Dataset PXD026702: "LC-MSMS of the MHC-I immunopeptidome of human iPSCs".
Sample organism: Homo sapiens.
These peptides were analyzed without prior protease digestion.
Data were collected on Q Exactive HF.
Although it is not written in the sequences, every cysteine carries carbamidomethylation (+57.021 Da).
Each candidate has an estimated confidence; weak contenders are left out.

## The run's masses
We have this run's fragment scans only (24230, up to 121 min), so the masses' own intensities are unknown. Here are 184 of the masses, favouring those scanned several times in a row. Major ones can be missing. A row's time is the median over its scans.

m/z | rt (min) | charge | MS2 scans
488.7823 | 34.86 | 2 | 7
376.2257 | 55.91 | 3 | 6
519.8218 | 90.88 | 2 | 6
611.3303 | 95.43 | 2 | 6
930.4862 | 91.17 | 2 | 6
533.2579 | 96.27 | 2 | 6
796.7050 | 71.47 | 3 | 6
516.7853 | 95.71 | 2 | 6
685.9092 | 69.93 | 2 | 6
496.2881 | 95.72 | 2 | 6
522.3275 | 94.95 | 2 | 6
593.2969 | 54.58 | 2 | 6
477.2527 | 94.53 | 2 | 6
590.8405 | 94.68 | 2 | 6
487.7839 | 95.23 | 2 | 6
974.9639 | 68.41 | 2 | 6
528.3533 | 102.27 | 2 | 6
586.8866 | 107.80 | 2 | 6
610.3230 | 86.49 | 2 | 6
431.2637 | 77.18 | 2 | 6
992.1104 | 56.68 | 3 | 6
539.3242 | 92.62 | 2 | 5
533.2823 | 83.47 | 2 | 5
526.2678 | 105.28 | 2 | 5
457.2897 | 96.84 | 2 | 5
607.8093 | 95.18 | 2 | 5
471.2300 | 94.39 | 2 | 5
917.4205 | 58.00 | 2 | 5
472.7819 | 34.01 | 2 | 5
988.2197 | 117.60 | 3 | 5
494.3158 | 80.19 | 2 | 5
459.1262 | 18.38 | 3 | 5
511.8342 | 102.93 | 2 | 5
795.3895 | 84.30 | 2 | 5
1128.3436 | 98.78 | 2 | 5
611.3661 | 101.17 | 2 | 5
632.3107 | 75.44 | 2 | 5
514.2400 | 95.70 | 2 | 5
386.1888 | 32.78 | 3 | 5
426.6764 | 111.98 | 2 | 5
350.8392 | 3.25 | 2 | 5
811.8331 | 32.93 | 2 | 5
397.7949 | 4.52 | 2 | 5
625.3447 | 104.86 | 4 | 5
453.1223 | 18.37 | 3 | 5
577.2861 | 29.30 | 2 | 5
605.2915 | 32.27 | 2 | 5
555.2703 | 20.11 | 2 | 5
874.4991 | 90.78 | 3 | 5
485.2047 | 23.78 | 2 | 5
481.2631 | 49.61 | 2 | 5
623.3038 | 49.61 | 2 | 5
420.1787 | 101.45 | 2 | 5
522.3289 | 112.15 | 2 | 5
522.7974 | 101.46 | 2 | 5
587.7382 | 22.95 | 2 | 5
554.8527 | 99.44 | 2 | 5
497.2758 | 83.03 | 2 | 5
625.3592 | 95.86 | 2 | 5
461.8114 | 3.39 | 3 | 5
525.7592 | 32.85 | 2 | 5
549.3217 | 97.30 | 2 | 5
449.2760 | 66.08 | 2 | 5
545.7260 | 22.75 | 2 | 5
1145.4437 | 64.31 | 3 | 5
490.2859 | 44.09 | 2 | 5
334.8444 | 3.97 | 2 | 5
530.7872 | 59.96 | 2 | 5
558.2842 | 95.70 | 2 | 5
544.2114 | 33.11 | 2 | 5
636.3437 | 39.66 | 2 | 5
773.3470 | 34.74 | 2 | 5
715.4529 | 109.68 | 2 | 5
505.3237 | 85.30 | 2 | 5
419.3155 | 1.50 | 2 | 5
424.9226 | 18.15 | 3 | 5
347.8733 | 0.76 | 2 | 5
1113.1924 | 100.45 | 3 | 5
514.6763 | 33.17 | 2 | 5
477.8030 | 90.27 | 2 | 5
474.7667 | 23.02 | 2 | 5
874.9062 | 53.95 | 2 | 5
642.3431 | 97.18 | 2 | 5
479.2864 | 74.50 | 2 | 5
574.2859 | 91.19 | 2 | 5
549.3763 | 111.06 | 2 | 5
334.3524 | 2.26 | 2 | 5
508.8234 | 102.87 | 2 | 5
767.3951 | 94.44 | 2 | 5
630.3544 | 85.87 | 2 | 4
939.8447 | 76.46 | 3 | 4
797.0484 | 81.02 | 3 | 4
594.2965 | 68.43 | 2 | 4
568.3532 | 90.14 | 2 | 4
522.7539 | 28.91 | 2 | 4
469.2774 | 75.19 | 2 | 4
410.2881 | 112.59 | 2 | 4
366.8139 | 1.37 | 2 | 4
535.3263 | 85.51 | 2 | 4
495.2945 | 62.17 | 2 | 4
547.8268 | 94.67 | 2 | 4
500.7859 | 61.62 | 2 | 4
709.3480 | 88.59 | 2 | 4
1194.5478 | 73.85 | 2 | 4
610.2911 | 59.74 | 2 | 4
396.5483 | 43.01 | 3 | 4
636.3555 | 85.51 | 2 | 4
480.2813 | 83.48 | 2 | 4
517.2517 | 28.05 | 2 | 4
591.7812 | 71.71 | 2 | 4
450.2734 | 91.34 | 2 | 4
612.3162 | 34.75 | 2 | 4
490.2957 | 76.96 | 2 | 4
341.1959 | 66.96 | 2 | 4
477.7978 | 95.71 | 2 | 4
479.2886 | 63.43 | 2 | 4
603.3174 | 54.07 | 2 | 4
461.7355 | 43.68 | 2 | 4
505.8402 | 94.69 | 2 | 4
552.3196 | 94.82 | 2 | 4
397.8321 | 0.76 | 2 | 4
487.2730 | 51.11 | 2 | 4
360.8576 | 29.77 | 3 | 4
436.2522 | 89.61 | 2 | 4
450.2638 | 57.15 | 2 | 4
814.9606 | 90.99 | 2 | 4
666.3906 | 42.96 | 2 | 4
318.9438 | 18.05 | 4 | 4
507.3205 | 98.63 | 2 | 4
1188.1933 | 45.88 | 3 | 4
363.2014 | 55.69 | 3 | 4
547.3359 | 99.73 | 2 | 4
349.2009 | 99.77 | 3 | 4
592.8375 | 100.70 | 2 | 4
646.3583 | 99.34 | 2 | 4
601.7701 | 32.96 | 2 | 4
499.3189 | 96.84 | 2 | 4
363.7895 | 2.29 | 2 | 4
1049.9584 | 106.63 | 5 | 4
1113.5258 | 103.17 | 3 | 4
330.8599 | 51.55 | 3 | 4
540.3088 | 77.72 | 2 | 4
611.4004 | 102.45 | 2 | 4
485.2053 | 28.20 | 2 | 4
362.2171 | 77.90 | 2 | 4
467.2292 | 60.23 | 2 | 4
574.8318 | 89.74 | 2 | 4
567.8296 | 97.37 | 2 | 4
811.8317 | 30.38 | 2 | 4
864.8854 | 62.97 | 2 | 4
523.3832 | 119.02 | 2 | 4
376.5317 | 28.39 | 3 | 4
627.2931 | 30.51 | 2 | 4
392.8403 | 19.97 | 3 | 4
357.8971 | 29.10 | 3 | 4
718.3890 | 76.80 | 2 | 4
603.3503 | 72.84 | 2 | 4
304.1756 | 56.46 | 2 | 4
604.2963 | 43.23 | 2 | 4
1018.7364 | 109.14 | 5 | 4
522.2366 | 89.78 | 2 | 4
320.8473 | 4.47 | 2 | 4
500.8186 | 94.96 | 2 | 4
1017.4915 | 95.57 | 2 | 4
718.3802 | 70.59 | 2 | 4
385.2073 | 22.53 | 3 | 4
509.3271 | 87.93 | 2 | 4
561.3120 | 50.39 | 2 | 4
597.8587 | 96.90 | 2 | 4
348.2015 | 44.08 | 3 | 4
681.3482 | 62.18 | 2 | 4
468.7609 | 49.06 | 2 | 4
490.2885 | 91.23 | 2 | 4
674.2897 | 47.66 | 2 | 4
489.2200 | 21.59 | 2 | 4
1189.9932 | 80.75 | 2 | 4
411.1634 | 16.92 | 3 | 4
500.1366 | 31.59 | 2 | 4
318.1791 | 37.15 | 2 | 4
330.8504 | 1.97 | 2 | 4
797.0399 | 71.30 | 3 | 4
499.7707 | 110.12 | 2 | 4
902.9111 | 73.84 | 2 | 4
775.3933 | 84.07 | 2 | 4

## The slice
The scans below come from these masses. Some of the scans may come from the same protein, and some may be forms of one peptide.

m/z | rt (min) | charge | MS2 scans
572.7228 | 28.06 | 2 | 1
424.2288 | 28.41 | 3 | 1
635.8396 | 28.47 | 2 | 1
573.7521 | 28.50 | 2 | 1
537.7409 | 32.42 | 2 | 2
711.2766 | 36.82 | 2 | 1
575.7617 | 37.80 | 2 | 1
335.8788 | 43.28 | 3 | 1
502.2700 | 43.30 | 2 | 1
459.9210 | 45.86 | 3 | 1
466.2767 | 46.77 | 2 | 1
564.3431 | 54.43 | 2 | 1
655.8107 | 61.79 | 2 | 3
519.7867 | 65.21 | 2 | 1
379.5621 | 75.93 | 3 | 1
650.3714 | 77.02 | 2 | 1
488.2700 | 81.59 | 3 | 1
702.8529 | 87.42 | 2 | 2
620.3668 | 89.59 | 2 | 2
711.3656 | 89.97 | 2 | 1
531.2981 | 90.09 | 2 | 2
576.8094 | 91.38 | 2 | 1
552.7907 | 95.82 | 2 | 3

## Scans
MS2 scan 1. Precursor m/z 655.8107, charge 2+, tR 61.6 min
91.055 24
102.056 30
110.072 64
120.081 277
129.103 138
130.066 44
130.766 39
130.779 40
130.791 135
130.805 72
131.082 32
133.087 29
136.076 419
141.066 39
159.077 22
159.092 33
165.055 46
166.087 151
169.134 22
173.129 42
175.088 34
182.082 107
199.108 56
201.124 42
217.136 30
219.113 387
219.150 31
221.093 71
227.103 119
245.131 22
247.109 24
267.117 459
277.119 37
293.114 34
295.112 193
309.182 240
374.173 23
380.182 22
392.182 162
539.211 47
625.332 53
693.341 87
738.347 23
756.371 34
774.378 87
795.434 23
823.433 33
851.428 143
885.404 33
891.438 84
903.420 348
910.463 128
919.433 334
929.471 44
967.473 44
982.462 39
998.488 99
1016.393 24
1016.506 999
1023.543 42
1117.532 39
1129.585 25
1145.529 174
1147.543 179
Assigned peaks:
* 102.056 = imm E
* 120.081 = imm F
* 136.076 = imm Y
* 166.087 = y1
* 199.108 = internal PE-CO
* 217.136 = internal MI-CO
* 227.103 = internal PE
* 245.131 = internal MI
* 267.117 = a2
* 277.119 = y2-H2O
* 295.112 = b2
* 374.173 = y3-H2O
* 392.182 = y3
* 693.341 = b5
* 756.371 = y6-H2O
* 774.378 = y6
* 885.404 = y7-H2O
* 891.438 = a7
* 903.420 = y7
* 919.433 = b7
* 1117.532 = a9
* 1145.529 = b9
* 1147.543 = y9
Plausible peptides:
* YMIERPEPEF | firm, 99%

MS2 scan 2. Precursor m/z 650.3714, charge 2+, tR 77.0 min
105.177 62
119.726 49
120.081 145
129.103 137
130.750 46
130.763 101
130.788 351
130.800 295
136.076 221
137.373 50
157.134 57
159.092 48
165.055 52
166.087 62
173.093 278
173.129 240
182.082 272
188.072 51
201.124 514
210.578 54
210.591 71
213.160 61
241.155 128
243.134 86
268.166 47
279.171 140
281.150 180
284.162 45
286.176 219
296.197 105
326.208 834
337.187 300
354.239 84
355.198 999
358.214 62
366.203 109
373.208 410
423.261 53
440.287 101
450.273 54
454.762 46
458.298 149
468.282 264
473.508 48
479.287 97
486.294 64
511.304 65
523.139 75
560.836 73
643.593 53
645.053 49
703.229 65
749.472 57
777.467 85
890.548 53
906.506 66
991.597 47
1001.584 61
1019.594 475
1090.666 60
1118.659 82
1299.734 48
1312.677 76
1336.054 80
Assigned peaks:
* 120.081 = imm F
* 136.076 = imm Y
* 182.082 = y1
* 281.150 = y2
* 749.472 = a6
* 777.467 = b6
* 890.548 = b7
* 991.597 = a8
* 1001.584 = b8-H2O
* 1019.594 = b8
* 1090.666 = a9
* 1118.659 = b9
* 1299.734 = prec
Plausible peptides:
* KKYPFILEVY | good, 90%

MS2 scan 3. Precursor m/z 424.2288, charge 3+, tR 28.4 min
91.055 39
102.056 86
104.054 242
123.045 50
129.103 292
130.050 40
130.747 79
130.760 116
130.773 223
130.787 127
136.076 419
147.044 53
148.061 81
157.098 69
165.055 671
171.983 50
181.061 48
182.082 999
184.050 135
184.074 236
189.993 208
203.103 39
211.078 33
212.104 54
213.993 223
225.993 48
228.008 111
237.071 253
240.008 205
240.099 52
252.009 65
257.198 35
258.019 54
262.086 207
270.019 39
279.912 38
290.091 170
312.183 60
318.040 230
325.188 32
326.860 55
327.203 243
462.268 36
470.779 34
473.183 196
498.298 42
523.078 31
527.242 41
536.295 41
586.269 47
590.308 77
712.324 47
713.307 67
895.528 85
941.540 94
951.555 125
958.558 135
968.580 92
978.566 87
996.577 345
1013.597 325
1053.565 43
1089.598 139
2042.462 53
Assigned peaks:
* 102.056 = imm E
* 104.054 = imm M
* 129.103 = b2++
* 136.076 = imm Y
* 182.082 = y1
* 257.198 = b2
* 470.779 = b8-H2O++
* 536.295 = b9-H2O++
* 941.540 = b8-NH3
* 958.558 = b8
* 1089.598 = b9
Plausible peptides:
* KKLEKETTMY | good, 90%

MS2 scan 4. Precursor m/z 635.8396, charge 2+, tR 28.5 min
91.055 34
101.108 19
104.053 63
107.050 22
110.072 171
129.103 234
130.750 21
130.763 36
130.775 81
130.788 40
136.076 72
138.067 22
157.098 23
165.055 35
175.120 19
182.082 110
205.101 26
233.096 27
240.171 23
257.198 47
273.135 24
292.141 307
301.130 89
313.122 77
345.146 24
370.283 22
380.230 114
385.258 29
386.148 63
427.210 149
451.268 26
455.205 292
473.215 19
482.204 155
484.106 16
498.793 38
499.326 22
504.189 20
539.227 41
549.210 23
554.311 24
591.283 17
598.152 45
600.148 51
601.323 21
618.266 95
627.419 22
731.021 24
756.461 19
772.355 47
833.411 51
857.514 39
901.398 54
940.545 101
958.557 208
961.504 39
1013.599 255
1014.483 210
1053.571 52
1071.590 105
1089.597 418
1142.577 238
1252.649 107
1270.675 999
Same neutral mass as scan 3, at another charge and at about the same time. Shared peaks include that scan's b2, b8, b9 and y1.
Assigned peaks:
* 101.108 = a1
* 104.053 = imm M
* 136.076 = imm Y
* 182.082 = y1
* 240.171 = b2-NH3
* 257.198 = b2
* 313.122 = y2
* 370.283 = b3
* 499.326 = b4
* 627.419 = b5
* 756.461 = b6
* 772.355 = y6
* 857.514 = b7
* 901.398 = y7
* 940.545 = b8-H2O
* 958.557 = b8
* 1014.483 = y8
* 1071.590 = b9-H2O
* 1089.597 = b9
* 1142.577 = y9
* 1270.675 = prec
Plausible peptides:
* KKLEKETTMY | firm, 99%

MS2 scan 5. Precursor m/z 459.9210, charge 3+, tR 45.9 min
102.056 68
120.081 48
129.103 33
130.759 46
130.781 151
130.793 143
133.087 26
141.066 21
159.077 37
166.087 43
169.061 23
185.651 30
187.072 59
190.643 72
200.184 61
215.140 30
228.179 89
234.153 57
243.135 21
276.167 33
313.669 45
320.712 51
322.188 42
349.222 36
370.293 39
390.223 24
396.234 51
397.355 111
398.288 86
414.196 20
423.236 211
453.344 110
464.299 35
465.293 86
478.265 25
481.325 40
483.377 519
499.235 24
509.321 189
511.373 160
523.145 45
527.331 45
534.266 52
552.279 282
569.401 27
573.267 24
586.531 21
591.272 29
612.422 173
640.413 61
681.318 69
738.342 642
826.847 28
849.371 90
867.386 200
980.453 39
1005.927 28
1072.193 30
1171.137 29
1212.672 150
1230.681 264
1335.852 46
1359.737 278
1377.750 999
Assigned peaks:
* 102.056 = imm E
* 120.081 = imm F
* 166.087 = y1
* 190.643 = b3-H2O++
* 320.712 = b5++
* 322.188 = y2
* 349.222 = b6++
* 370.293 = a3
* 398.288 = b3
* 423.236 = y3
* 478.265 = b8++
* 483.377 = a4
* 511.373 = b4
* 534.266 = y4-H2O
* 552.279 = y4
* 612.422 = a5
* 640.413 = b5
* 681.318 = y5
* 738.342 = y6
* 849.371 = y7-H2O
* 867.386 = y7
* 1212.672 = b10
* 1377.750 = prec
Plausible peptides:
* RKLLEGEETRF | firm, 99%

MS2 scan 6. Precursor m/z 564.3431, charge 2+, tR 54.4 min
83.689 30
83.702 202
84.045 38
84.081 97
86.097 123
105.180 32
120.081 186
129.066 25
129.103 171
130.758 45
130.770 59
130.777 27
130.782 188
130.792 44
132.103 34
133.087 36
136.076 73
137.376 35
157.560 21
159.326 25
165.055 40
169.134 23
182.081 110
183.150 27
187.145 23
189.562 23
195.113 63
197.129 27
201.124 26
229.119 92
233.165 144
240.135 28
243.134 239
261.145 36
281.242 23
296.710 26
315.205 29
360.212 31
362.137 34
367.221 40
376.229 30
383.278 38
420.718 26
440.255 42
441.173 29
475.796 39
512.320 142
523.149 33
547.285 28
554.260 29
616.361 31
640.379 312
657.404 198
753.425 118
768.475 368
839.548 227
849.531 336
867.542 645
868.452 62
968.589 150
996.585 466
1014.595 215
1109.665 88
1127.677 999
Assigned peaks:
* 84.045 = imm E-H2O
* 84.081 = imm K-NH3
* 86.097 = imm L/I
* 132.103 = y1
* 243.134 = y2-H2O
* 261.145 = y2
* 360.212 = y3
* 376.229 = b6-NH3++
* 383.278 = b3
* 512.320 = b4
* 640.379 = b5
* 768.475 = b6
* 839.548 = a7
* 849.531 = b7-H2O
* 867.542 = b7
* 968.589 = a8
* 996.585 = b8
* 1127.677 = prec
Plausible peptides:
* RLLEQKVEL | good, 95%

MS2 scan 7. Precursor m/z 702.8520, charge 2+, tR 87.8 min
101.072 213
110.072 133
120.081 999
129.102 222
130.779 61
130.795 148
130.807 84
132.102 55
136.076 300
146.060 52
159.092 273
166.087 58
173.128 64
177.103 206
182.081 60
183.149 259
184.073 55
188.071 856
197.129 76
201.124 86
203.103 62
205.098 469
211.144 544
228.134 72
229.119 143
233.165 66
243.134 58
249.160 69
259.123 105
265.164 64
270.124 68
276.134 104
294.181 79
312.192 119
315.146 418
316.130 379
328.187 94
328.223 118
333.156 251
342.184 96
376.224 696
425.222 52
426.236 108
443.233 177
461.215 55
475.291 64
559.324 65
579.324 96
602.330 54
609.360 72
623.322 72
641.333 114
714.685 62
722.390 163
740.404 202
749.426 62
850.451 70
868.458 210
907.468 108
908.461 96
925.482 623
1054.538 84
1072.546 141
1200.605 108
Assigned peaks:
* 101.072 = imm Q
* 120.081 = imm F
* 159.092 = imm W
* 173.128 = internal TV-CO
* 183.149 = internal PL-CO
* 201.124 = internal TV
* 205.098 = y1
* 211.144 = internal PL
* 228.134 = internal VQ
* 276.134 = internal FQ
* 294.181 = internal PLT-H2O
* 312.192 = internal PLT
* 315.146 = y2-H2O
* 316.130 = y2-NH3
* 333.156 = y2
* 342.184 = b3
* 425.222 = b4-H2O
* 426.236 = internal PTVQ
* 443.233 = b4
* 461.215 = internal QGFQ
* 609.360 = internal PLTPTV
* 623.322 = b6-H2O
* 641.333 = b6
* 722.390 = b7-H2O
* 740.404 = b7
* 850.451 = b8-H2O
* 868.458 = b8
* 907.468 = b9-H2O
* 908.461 = b9-NH3
* 925.482 = b9
* 1054.538 = b10-H2O
* 1072.546 = b10
* 1200.605 = b11
Plausible peptides:
* MPLTPTVQGFQW | firm, 98%

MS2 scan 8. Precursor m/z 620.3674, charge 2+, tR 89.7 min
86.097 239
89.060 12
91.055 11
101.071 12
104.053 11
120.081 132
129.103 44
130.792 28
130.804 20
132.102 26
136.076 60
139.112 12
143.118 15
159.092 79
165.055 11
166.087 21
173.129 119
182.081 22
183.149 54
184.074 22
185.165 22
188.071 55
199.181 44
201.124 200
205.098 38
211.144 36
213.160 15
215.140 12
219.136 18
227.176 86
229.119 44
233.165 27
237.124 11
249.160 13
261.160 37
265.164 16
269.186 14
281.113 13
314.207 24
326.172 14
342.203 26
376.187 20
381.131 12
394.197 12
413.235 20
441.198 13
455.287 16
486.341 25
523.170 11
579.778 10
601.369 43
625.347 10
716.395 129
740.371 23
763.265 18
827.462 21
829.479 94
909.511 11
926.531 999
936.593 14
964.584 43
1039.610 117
Assigned peaks:
* 86.097 = imm L/I
* 173.129 = a2
* 183.149 = internal LP-CO
* 185.165 = internal IV-CO
* 199.181 = internal LL-CO
* 201.124 = b2
* 211.144 = internal LP
* 213.160 = internal IV
* 227.176 = internal LL
* 229.119 = internal LD
* 314.207 = b3
* 326.172 = internal PLD
* 441.198 = internal PLDD
* 486.341 = y4
* 601.369 = y5
* 716.395 = y6
* 829.479 = y7
* 909.511 = y8-NH3
* 926.531 = y8
* 1039.610 = y9
Plausible peptides:
* SLLPLDDIVRV | firm, 99%

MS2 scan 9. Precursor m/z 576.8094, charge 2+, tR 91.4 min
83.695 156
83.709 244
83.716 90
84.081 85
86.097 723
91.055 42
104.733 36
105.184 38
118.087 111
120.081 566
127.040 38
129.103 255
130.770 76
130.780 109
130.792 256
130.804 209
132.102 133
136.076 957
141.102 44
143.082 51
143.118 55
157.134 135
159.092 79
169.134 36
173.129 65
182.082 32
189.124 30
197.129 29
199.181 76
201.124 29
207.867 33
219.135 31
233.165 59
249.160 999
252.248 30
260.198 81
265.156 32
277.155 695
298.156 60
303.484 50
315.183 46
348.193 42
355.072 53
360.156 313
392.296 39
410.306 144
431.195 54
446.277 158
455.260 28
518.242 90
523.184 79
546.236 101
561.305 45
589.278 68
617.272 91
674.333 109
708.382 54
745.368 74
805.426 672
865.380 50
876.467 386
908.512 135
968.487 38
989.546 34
Assigned peaks:
* 84.081 = imm K-NH3
* 86.097 = imm L/I
* 120.081 = imm F
* 132.102 = y1
* 136.076 = imm Y
* 159.092 = imm W
* 249.160 = a2
* 260.198 = y2
* 277.155 = b2
* 315.183 = internal WK
* 348.193 = b3
* 360.156 = internal PFD
* 431.195 = internal APFD
* 446.277 = y3
* 546.236 = internal PFDW
* 561.305 = y4
* 674.333 = internal PFDWK
* 805.426 = y6
* 876.467 = y7
* 989.546 = y8
Plausible peptides:
* YLAPFDWKI | firm, 99%

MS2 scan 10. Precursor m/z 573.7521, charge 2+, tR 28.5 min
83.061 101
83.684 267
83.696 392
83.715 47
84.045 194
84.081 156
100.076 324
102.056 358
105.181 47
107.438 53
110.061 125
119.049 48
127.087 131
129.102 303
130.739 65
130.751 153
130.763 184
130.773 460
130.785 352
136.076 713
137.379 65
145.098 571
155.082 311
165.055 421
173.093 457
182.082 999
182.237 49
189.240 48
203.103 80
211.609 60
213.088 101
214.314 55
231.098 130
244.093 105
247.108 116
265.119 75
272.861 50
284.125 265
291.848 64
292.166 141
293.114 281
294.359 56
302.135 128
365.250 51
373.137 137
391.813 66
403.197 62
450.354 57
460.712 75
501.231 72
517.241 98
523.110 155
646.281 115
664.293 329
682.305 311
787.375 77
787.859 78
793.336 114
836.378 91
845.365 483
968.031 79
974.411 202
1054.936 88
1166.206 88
Assigned peaks:
* 84.045 = imm E-H2O
* 84.081 = imm K-NH3
* 102.056 = imm E
* 136.076 = imm Y
* 145.098 = a2
* 155.082 = b2-H2O
* 173.093 = b2
* 182.082 = y1
* 203.103 = internal TE-CO
* 213.088 = internal TE-H2O
* 231.098 = internal TE
* 244.093 = internal NE
* 284.125 = b3-H2O
* 292.166 = internal YK
* 293.114 = y2-H2O
* 302.135 = b3
* 373.137 = internal NEE
* 501.231 = internal KNEE
* 664.293 = y5-H2O
* 682.305 = y5
* 836.378 = b7
* 845.365 = y6
* 974.411 = y7
Plausible peptides:
* ATEYKNEEY | firm, 99%

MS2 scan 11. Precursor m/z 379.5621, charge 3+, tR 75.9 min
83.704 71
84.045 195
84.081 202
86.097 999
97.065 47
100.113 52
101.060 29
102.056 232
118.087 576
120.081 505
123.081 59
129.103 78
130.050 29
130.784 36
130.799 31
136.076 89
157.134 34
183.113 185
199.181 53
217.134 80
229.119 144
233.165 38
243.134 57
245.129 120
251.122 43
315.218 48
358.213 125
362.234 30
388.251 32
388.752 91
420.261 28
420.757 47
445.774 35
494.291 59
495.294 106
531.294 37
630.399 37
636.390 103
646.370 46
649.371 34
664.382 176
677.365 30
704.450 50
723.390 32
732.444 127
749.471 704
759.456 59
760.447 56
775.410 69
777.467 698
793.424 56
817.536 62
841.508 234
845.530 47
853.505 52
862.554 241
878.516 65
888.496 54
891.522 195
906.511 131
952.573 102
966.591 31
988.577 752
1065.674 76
Assigned peaks:
* 84.045 = imm E-H2O
* 84.081 = imm K-NH3
* 86.097 = imm L/I
* 102.056 = imm E
* 118.087 = y1
* 120.081 = imm F
* 129.103 = b2++
* 136.076 = imm Y
* 229.119 = y2-H2O
* 358.213 = internal PFI
* 420.261 = b3
* 636.390 = a5
* 646.370 = b5-H2O
* 664.382 = b5
* 749.471 = a6
* 759.456 = b6-H2O
* 760.447 = b6-NH3
* 777.467 = b6
Plausible peptides:
* KKYPFILEV | firm, 99%

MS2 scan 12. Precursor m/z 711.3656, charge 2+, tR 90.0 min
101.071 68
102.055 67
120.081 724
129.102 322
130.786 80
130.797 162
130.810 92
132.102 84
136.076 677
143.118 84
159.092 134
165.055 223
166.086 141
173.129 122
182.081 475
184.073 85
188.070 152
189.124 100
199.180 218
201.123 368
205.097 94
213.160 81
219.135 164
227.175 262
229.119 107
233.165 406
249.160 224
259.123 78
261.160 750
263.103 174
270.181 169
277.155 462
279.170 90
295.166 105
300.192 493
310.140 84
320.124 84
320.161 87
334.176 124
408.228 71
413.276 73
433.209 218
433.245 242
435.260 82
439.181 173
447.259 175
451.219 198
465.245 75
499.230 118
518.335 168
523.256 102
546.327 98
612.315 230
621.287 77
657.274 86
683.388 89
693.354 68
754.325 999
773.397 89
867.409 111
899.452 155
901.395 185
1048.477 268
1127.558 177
Assigned peaks:
* 102.055 = imm E
* 120.081 = imm F
* 136.076 = imm Y
* 182.081 = y1
* 199.180 = a2
* 227.175 = b2
* 277.155 = y2-H2O
* 295.166 = y2
* 310.140 = internal PPD
* 439.181 = internal PPDE
* 657.274 = internal PDESID
* 899.452 = b8
* 1048.477 = y9
* 1127.558 = b10
Plausible peptides:
* LLFPPDESIDLY | firm, 99%

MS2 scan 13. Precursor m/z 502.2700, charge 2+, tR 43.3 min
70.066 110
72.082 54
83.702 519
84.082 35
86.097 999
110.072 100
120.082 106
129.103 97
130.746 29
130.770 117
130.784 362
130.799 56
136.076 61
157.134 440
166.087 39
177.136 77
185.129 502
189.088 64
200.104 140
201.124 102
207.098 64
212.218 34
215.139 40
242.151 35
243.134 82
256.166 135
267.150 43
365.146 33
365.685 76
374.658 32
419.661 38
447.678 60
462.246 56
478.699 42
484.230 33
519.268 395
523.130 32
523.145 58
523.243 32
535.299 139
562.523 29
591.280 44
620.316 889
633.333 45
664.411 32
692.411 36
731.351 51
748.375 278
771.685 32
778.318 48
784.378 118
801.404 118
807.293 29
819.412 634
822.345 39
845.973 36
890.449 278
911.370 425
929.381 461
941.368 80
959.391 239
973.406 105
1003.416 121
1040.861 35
Assigned peaks:
* 86.097 = imm L/I
* 157.134 = a2
* 185.129 = b2
* 200.104 = internal AQ
* 256.166 = b3
* 365.685 = y6-H2O++
* 462.246 = y3
* 519.268 = y4
* 620.316 = y5
* 731.351 = y6-NH3
* 748.375 = y6
* 801.404 = y7-H2O
* 819.412 = y7
* 890.449 = y8
Plausible peptides:
* IAAQTGTRW | firm, 99%

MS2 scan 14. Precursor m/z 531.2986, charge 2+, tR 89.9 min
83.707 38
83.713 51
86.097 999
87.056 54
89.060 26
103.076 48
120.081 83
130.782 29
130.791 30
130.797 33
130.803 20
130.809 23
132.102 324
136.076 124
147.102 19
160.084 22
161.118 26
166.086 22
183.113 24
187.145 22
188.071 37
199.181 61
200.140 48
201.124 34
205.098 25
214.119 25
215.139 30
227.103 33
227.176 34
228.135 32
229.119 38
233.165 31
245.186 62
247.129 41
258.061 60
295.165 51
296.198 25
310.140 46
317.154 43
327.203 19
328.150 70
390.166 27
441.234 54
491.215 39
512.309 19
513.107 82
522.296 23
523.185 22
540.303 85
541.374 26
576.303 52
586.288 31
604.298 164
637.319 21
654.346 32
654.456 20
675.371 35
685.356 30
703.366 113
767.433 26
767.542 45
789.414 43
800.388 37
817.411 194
Assigned peaks:
* 86.097 = imm L/I
* 87.056 = imm N
* 132.102 = y1
* 136.076 = imm Y
* 187.145 = internal TL-CO
* 200.140 = internal NL-CO
* 214.119 = internal VN
* 215.139 = internal TL
* 227.103 = internal PE
* 227.176 = y2-H2O
* 228.135 = internal NL
* 245.186 = y2
* 310.140 = internal PET-H2O
* 327.203 = internal LVN
* 328.150 = internal PET
* 390.166 = b3
* 441.234 = internal PETL
* 491.215 = b4
* 522.296 = prec-H2O++
* 540.303 = internal PETLV
* 576.303 = a5
* 586.288 = b5-H2O
* 604.298 = b5
* 654.346 = internal PETLVN
* 675.371 = a6
* 685.356 = b6-H2O
* 703.366 = b6
* 789.414 = a7
* 800.388 = b7-NH3
* 817.411 = b7
Plausible peptides:
* YPETLVNLI | firm, 99%

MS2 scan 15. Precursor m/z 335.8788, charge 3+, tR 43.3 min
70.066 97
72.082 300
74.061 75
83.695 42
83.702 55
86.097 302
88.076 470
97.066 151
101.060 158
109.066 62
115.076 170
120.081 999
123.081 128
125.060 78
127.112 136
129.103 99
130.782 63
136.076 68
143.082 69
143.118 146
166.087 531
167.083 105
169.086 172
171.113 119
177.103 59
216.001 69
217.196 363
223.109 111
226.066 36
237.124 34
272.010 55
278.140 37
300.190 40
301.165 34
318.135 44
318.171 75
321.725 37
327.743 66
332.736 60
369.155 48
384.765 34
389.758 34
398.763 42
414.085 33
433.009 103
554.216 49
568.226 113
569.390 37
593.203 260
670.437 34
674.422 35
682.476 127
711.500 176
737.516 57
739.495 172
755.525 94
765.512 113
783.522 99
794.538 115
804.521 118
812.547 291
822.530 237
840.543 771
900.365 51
Assigned peaks:
* 72.082 = imm V
* 74.061 = imm T
* 86.097 = imm L/I
* 120.081 = imm F
* 143.118 = internal GL-CO
* 166.087 = y1
* 171.113 = internal GL
* 223.109 = y2
* 332.736 = b6-H2O++
* 569.390 = b5
* 682.476 = b6
* 755.525 = a7
* 765.512 = b7-H2O
* 783.522 = b7
* 812.547 = a8
* 822.530 = b8-H2O
* 840.543 = b8
Plausible peptides:
* RKKVGLTGF | good, 95%

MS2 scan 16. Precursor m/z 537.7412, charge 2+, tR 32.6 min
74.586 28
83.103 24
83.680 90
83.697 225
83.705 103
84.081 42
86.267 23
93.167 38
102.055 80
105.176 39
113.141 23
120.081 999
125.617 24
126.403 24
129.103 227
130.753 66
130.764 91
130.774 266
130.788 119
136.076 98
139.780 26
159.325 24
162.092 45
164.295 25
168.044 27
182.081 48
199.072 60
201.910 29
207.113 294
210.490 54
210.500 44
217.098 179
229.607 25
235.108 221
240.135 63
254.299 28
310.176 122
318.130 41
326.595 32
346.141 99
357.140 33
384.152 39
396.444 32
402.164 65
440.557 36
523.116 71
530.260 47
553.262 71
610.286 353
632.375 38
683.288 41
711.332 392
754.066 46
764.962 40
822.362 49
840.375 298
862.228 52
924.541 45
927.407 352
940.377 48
Assigned peaks:
* 84.081 = imm K-NH3
* 102.055 = imm E
* 120.081 = imm F
* 136.076 = imm Y
* 182.081 = y1
* 207.113 = a2
* 217.098 = b2-H2O
* 235.108 = b2
* 310.176 = y2
* 318.130 = internal SET
* 346.141 = b3-H2O
* 553.262 = y5
* 610.286 = y6
* 711.332 = y7
* 822.362 = y8-H2O
* 840.375 = y8
* 927.407 = y9
Plausible peptides:
* FSETGGGEKY | firm, 99%

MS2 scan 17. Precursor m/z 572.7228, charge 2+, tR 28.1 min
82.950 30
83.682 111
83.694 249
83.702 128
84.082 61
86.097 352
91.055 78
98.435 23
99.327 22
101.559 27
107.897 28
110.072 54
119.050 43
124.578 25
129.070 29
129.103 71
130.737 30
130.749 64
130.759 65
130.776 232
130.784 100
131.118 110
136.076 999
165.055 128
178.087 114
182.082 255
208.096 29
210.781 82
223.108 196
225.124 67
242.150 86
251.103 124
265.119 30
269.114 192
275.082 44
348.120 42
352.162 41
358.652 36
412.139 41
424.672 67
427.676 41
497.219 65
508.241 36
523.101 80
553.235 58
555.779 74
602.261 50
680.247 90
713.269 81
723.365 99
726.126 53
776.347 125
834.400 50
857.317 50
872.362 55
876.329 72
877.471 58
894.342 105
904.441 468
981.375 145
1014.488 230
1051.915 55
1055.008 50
Assigned peaks:
* 110.072 = imm H
* 136.076 = imm Y
* 182.082 = y1
* 223.108 = a2
* 251.103 = b2
* 269.114 = y2
* 348.120 = b3-H2O
* 352.162 = internal DVH
* 358.652 = b6++
* 412.139 = internal HNC
* 602.261 = b5
* 680.247 = y5
* 876.329 = b7
* 894.342 = y7
* 981.375 = y8
Plausible peptides:
* YSDVHNCSY | firm, 99%

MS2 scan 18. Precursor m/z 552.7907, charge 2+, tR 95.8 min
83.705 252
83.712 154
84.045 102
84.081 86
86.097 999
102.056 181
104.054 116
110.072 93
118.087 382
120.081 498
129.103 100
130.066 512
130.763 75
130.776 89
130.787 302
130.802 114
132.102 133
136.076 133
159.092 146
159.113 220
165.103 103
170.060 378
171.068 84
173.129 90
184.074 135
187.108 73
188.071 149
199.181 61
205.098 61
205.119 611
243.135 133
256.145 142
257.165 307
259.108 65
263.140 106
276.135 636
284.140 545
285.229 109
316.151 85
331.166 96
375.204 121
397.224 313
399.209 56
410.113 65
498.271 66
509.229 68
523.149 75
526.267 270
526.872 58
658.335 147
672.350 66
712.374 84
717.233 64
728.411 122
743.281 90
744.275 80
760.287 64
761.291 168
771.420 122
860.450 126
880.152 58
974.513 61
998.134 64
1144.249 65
Assigned peaks:
* 84.045 = imm E-H2O
* 86.097 = imm L/I
* 102.056 = imm E
* 118.087 = y1
* 120.081 = imm F
* 159.092 = imm W
* 187.108 = y2-H2O
* 205.119 = y2
* 259.108 = b2-NH3
* 276.135 = b2
* 316.151 = y3-H2O
* 375.204 = b3
* 397.224 = internal PWL
* 526.267 = internal PWLE
* 658.335 = b5
* 712.374 = y6-H2O
* 771.420 = b6
Plausible peptides:
* FQVPWLESV | firm, 99%

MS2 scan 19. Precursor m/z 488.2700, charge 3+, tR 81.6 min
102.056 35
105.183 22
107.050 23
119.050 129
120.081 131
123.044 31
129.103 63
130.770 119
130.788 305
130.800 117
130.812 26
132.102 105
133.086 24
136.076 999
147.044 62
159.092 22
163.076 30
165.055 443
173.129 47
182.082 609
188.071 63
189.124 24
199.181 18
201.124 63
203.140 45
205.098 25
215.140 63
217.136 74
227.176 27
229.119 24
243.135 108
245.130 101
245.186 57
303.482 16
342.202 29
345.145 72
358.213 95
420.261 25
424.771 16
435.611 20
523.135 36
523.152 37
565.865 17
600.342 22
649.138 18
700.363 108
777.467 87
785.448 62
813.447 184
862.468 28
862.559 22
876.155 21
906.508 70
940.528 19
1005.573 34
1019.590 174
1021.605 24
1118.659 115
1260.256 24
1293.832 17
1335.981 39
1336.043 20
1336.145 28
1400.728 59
Compared with scan 2, the neutral mass is about 163.06 Da heavier. Shared peaks include scan 2's b6, b8, b9 and y1.
Assigned peaks:
* 102.056 = imm E
* 120.081 = imm F
* 129.103 = b2++
* 136.076 = imm Y
* 182.082 = y1
* 199.181 = internal IL-CO
* 201.124 = internal EV-CO
* 215.140 = internal LE-CO
* 217.136 = internal PF-CO
* 227.176 = internal IL
* 229.119 = internal EV
* 243.135 = internal LE
* 245.130 = internal PF
* 342.202 = internal LEV
* 345.145 = y2
* 358.213 = internal PFI
* 420.261 = b3
* 600.342 = internal PFILE
* 777.467 = b6
* 1019.590 = b8
* 1118.659 = b9
Plausible peptides:
* KKYPFILEVYY | firm, 98%

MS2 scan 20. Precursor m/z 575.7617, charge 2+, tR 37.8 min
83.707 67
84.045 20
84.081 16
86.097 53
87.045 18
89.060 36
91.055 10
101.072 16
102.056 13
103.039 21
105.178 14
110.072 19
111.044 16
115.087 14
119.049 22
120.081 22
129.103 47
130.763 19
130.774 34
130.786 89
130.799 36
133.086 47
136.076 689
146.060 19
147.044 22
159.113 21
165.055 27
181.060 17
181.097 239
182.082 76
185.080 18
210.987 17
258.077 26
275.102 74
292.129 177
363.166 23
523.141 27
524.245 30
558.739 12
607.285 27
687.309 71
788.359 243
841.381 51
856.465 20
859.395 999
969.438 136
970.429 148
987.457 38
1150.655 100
Assigned peaks:
* 84.045 = imm Q-NH3
* 101.072 = imm Q
* 136.076 = imm Y
* 182.082 = y1
* 275.102 = b2-NH3
* 292.129 = b2
* 363.166 = b3
* 524.245 = y4
* 687.309 = y5
* 788.359 = y6
* 841.381 = y7-H2O
* 859.395 = y7
* 969.438 = b8
* 970.429 = y8-NH3
* 987.457 = y8
Plausible peptides:
* YQATYRDAY | firm, 99%

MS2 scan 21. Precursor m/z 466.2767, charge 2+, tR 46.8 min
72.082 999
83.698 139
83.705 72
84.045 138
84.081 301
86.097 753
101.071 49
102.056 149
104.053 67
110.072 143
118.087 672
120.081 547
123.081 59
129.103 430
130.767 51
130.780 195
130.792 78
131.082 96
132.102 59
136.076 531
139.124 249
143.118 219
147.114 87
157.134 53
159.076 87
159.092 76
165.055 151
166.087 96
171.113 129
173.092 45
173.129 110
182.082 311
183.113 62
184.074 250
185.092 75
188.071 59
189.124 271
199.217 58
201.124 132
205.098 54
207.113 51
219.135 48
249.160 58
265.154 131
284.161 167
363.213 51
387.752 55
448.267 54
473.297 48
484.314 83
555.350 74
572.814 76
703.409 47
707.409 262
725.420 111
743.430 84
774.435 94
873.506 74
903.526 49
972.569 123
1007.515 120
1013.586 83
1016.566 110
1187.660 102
Assigned peaks:
* 72.082 = imm V
* 84.045 = imm E-H2O
* 84.081 = imm K-NH3
* 86.097 = imm L/I
* 102.056 = imm E
* 118.087 = y1
* 171.113 = y2-H2O
* 189.124 = y2
* 363.213 = b7-H2O++
* 484.314 = b4
* 555.350 = b5
* 725.420 = b7-H2O
* 743.430 = b7
Plausible peptides:
* KLLEATSAV | firm, 99%

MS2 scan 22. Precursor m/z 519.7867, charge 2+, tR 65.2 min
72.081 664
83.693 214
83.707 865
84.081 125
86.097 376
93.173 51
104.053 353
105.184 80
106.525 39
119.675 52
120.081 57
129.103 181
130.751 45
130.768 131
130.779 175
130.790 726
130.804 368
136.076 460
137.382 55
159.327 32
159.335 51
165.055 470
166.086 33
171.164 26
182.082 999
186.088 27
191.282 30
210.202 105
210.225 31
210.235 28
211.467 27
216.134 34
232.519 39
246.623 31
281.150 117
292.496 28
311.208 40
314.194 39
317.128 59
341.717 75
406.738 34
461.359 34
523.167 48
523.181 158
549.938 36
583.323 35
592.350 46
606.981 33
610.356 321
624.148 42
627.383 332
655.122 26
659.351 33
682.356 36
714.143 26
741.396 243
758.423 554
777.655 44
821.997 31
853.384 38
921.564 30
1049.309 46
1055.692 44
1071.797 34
Assigned peaks:
* 72.081 = imm V
* 84.081 = imm K-NH3
* 86.097 = imm L/I
* 104.053 = imm M
* 136.076 = imm Y
* 182.082 = y1
* 186.088 = internal AN
* 216.134 = b2
* 281.150 = y2
* 311.208 = b3-H2O
* 314.194 = b6++
* 317.128 = internal ANM
* 610.356 = b6-NH3
* 627.383 = b6
* 741.396 = b7-NH3
* 758.423 = b7
Plausible peptides:
* SKLLANMVY | firm, 98%

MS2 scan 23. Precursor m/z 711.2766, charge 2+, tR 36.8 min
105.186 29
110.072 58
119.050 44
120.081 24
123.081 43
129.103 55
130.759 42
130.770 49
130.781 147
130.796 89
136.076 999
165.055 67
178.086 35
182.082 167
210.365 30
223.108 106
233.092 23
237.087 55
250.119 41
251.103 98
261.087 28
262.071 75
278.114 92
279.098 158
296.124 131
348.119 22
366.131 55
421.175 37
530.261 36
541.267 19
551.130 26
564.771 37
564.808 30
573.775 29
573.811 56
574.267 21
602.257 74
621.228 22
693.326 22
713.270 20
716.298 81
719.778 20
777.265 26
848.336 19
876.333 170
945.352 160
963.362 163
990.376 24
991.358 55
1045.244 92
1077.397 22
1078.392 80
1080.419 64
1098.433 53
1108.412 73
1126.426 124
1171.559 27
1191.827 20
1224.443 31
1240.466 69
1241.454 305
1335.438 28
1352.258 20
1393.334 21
Compared with scan 17, the neutral mass is about 277.11 Da heavier. The peaks in common include that scan's b2, b5, b7 and y1.
Assigned peaks:
* 110.072 = imm H
* 136.076 = imm Y
* 182.082 = y1
* 223.108 = a2
* 233.092 = b2-H2O
* 251.103 = b2
* 278.114 = y2-H2O
* 279.098 = y2-NH3
* 296.124 = y2
* 348.119 = b3-H2O
* 366.131 = b3
* 602.257 = b5
* 621.228 = y10-NH3++
* 716.298 = b6
* 848.336 = a7
* 876.333 = b7
* 945.352 = b8-H2O
* 963.362 = b8
* 1098.433 = a9
* 1108.412 = b9-H2O
* 1126.426 = b9
* 1240.466 = b10
* 1241.454 = y10-NH3
Plausible peptides:
* YSDVHNCSYNY | firm, 99%

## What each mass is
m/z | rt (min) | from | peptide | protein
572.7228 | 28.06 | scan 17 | YSDVHNCSY | ZFAND6
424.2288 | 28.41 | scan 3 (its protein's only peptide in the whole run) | KKLEKETTMY | TXLNA (rests on one peptide)
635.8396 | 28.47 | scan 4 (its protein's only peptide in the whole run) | KKLEKETTMY | TXLNA (rests on one peptide)
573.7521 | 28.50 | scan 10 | ATEYKNEEY | YTHDC1
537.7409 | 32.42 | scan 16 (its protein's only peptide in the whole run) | FSETGGGEKY | DYNC2H1 (rests on one peptide)
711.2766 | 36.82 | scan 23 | YSDVHNCSYNY | ZFAND6
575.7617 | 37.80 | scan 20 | YQATYRDAY | PSMB5
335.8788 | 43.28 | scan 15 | RKKVGLTGF | ZFAND6 (or a close relative)
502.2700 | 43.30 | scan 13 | IAAQTGTRW | UBL5
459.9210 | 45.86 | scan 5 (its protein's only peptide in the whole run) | RKLLEGEETRF | INA (or a close relative) (rests on one peptide)
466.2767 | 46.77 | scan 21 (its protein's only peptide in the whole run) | KLLEATSAV | C4orf46 (rests on one peptide)
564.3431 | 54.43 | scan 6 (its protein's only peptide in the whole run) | RLLEQKVEL | PNN (rests on one peptide)
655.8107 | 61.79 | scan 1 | YMIERPEPEF | PDCD10
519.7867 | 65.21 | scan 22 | SKLLANMVY | PSMB5
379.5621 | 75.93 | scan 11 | KKYPFILEV | CEBPZOS
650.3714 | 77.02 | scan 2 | KKYPFILEVY | CEBPZOS
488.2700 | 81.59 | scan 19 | KKYPFILEVYY | CEBPZOS
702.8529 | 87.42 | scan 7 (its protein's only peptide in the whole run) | MPLTPTVQGFQW | NBPF3 (rests on one peptide)
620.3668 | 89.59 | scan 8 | SLLPLDDIVRV | ITPR2 (or a close relative)
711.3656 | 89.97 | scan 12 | LLFPPDESIDLY | YTHDC1
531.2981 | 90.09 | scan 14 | YPETLVNLI | COPE
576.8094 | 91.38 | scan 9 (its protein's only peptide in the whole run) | YLAPFDWKI | BBS4 (rests on one peptide)
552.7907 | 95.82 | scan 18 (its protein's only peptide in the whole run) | FQVPWLESV | NAPRT (rests on one peptide)

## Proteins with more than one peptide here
- Scans 2, 11 and 19: 3 peptides of Protein CEBPZOS (CEBPZOS, A8MTT3). These scans cover residues 46-56 of its 80 residues.
- Scans 10 and 12: 2 peptides of YTH domain-containing protein 1 (YTHDC1, Q96MU7). These scans cover residues 92-100 and 490-501 of its 727 residues.
- Scans 15, 17 and 23: 3 peptides of AN1-type zinc finger protein 6 (ZFAND6, Q6FIF0). These scans cover residues 153-161 and 175-185 of its 208 residues. 1 of the peptides could also come from a close relative.
- Scans 20 and 22: 2 peptides of Proteasome subunit beta type-5 (PSMB5, P28074). These scans cover residues 139-147 and 220-228 of its 263 residues.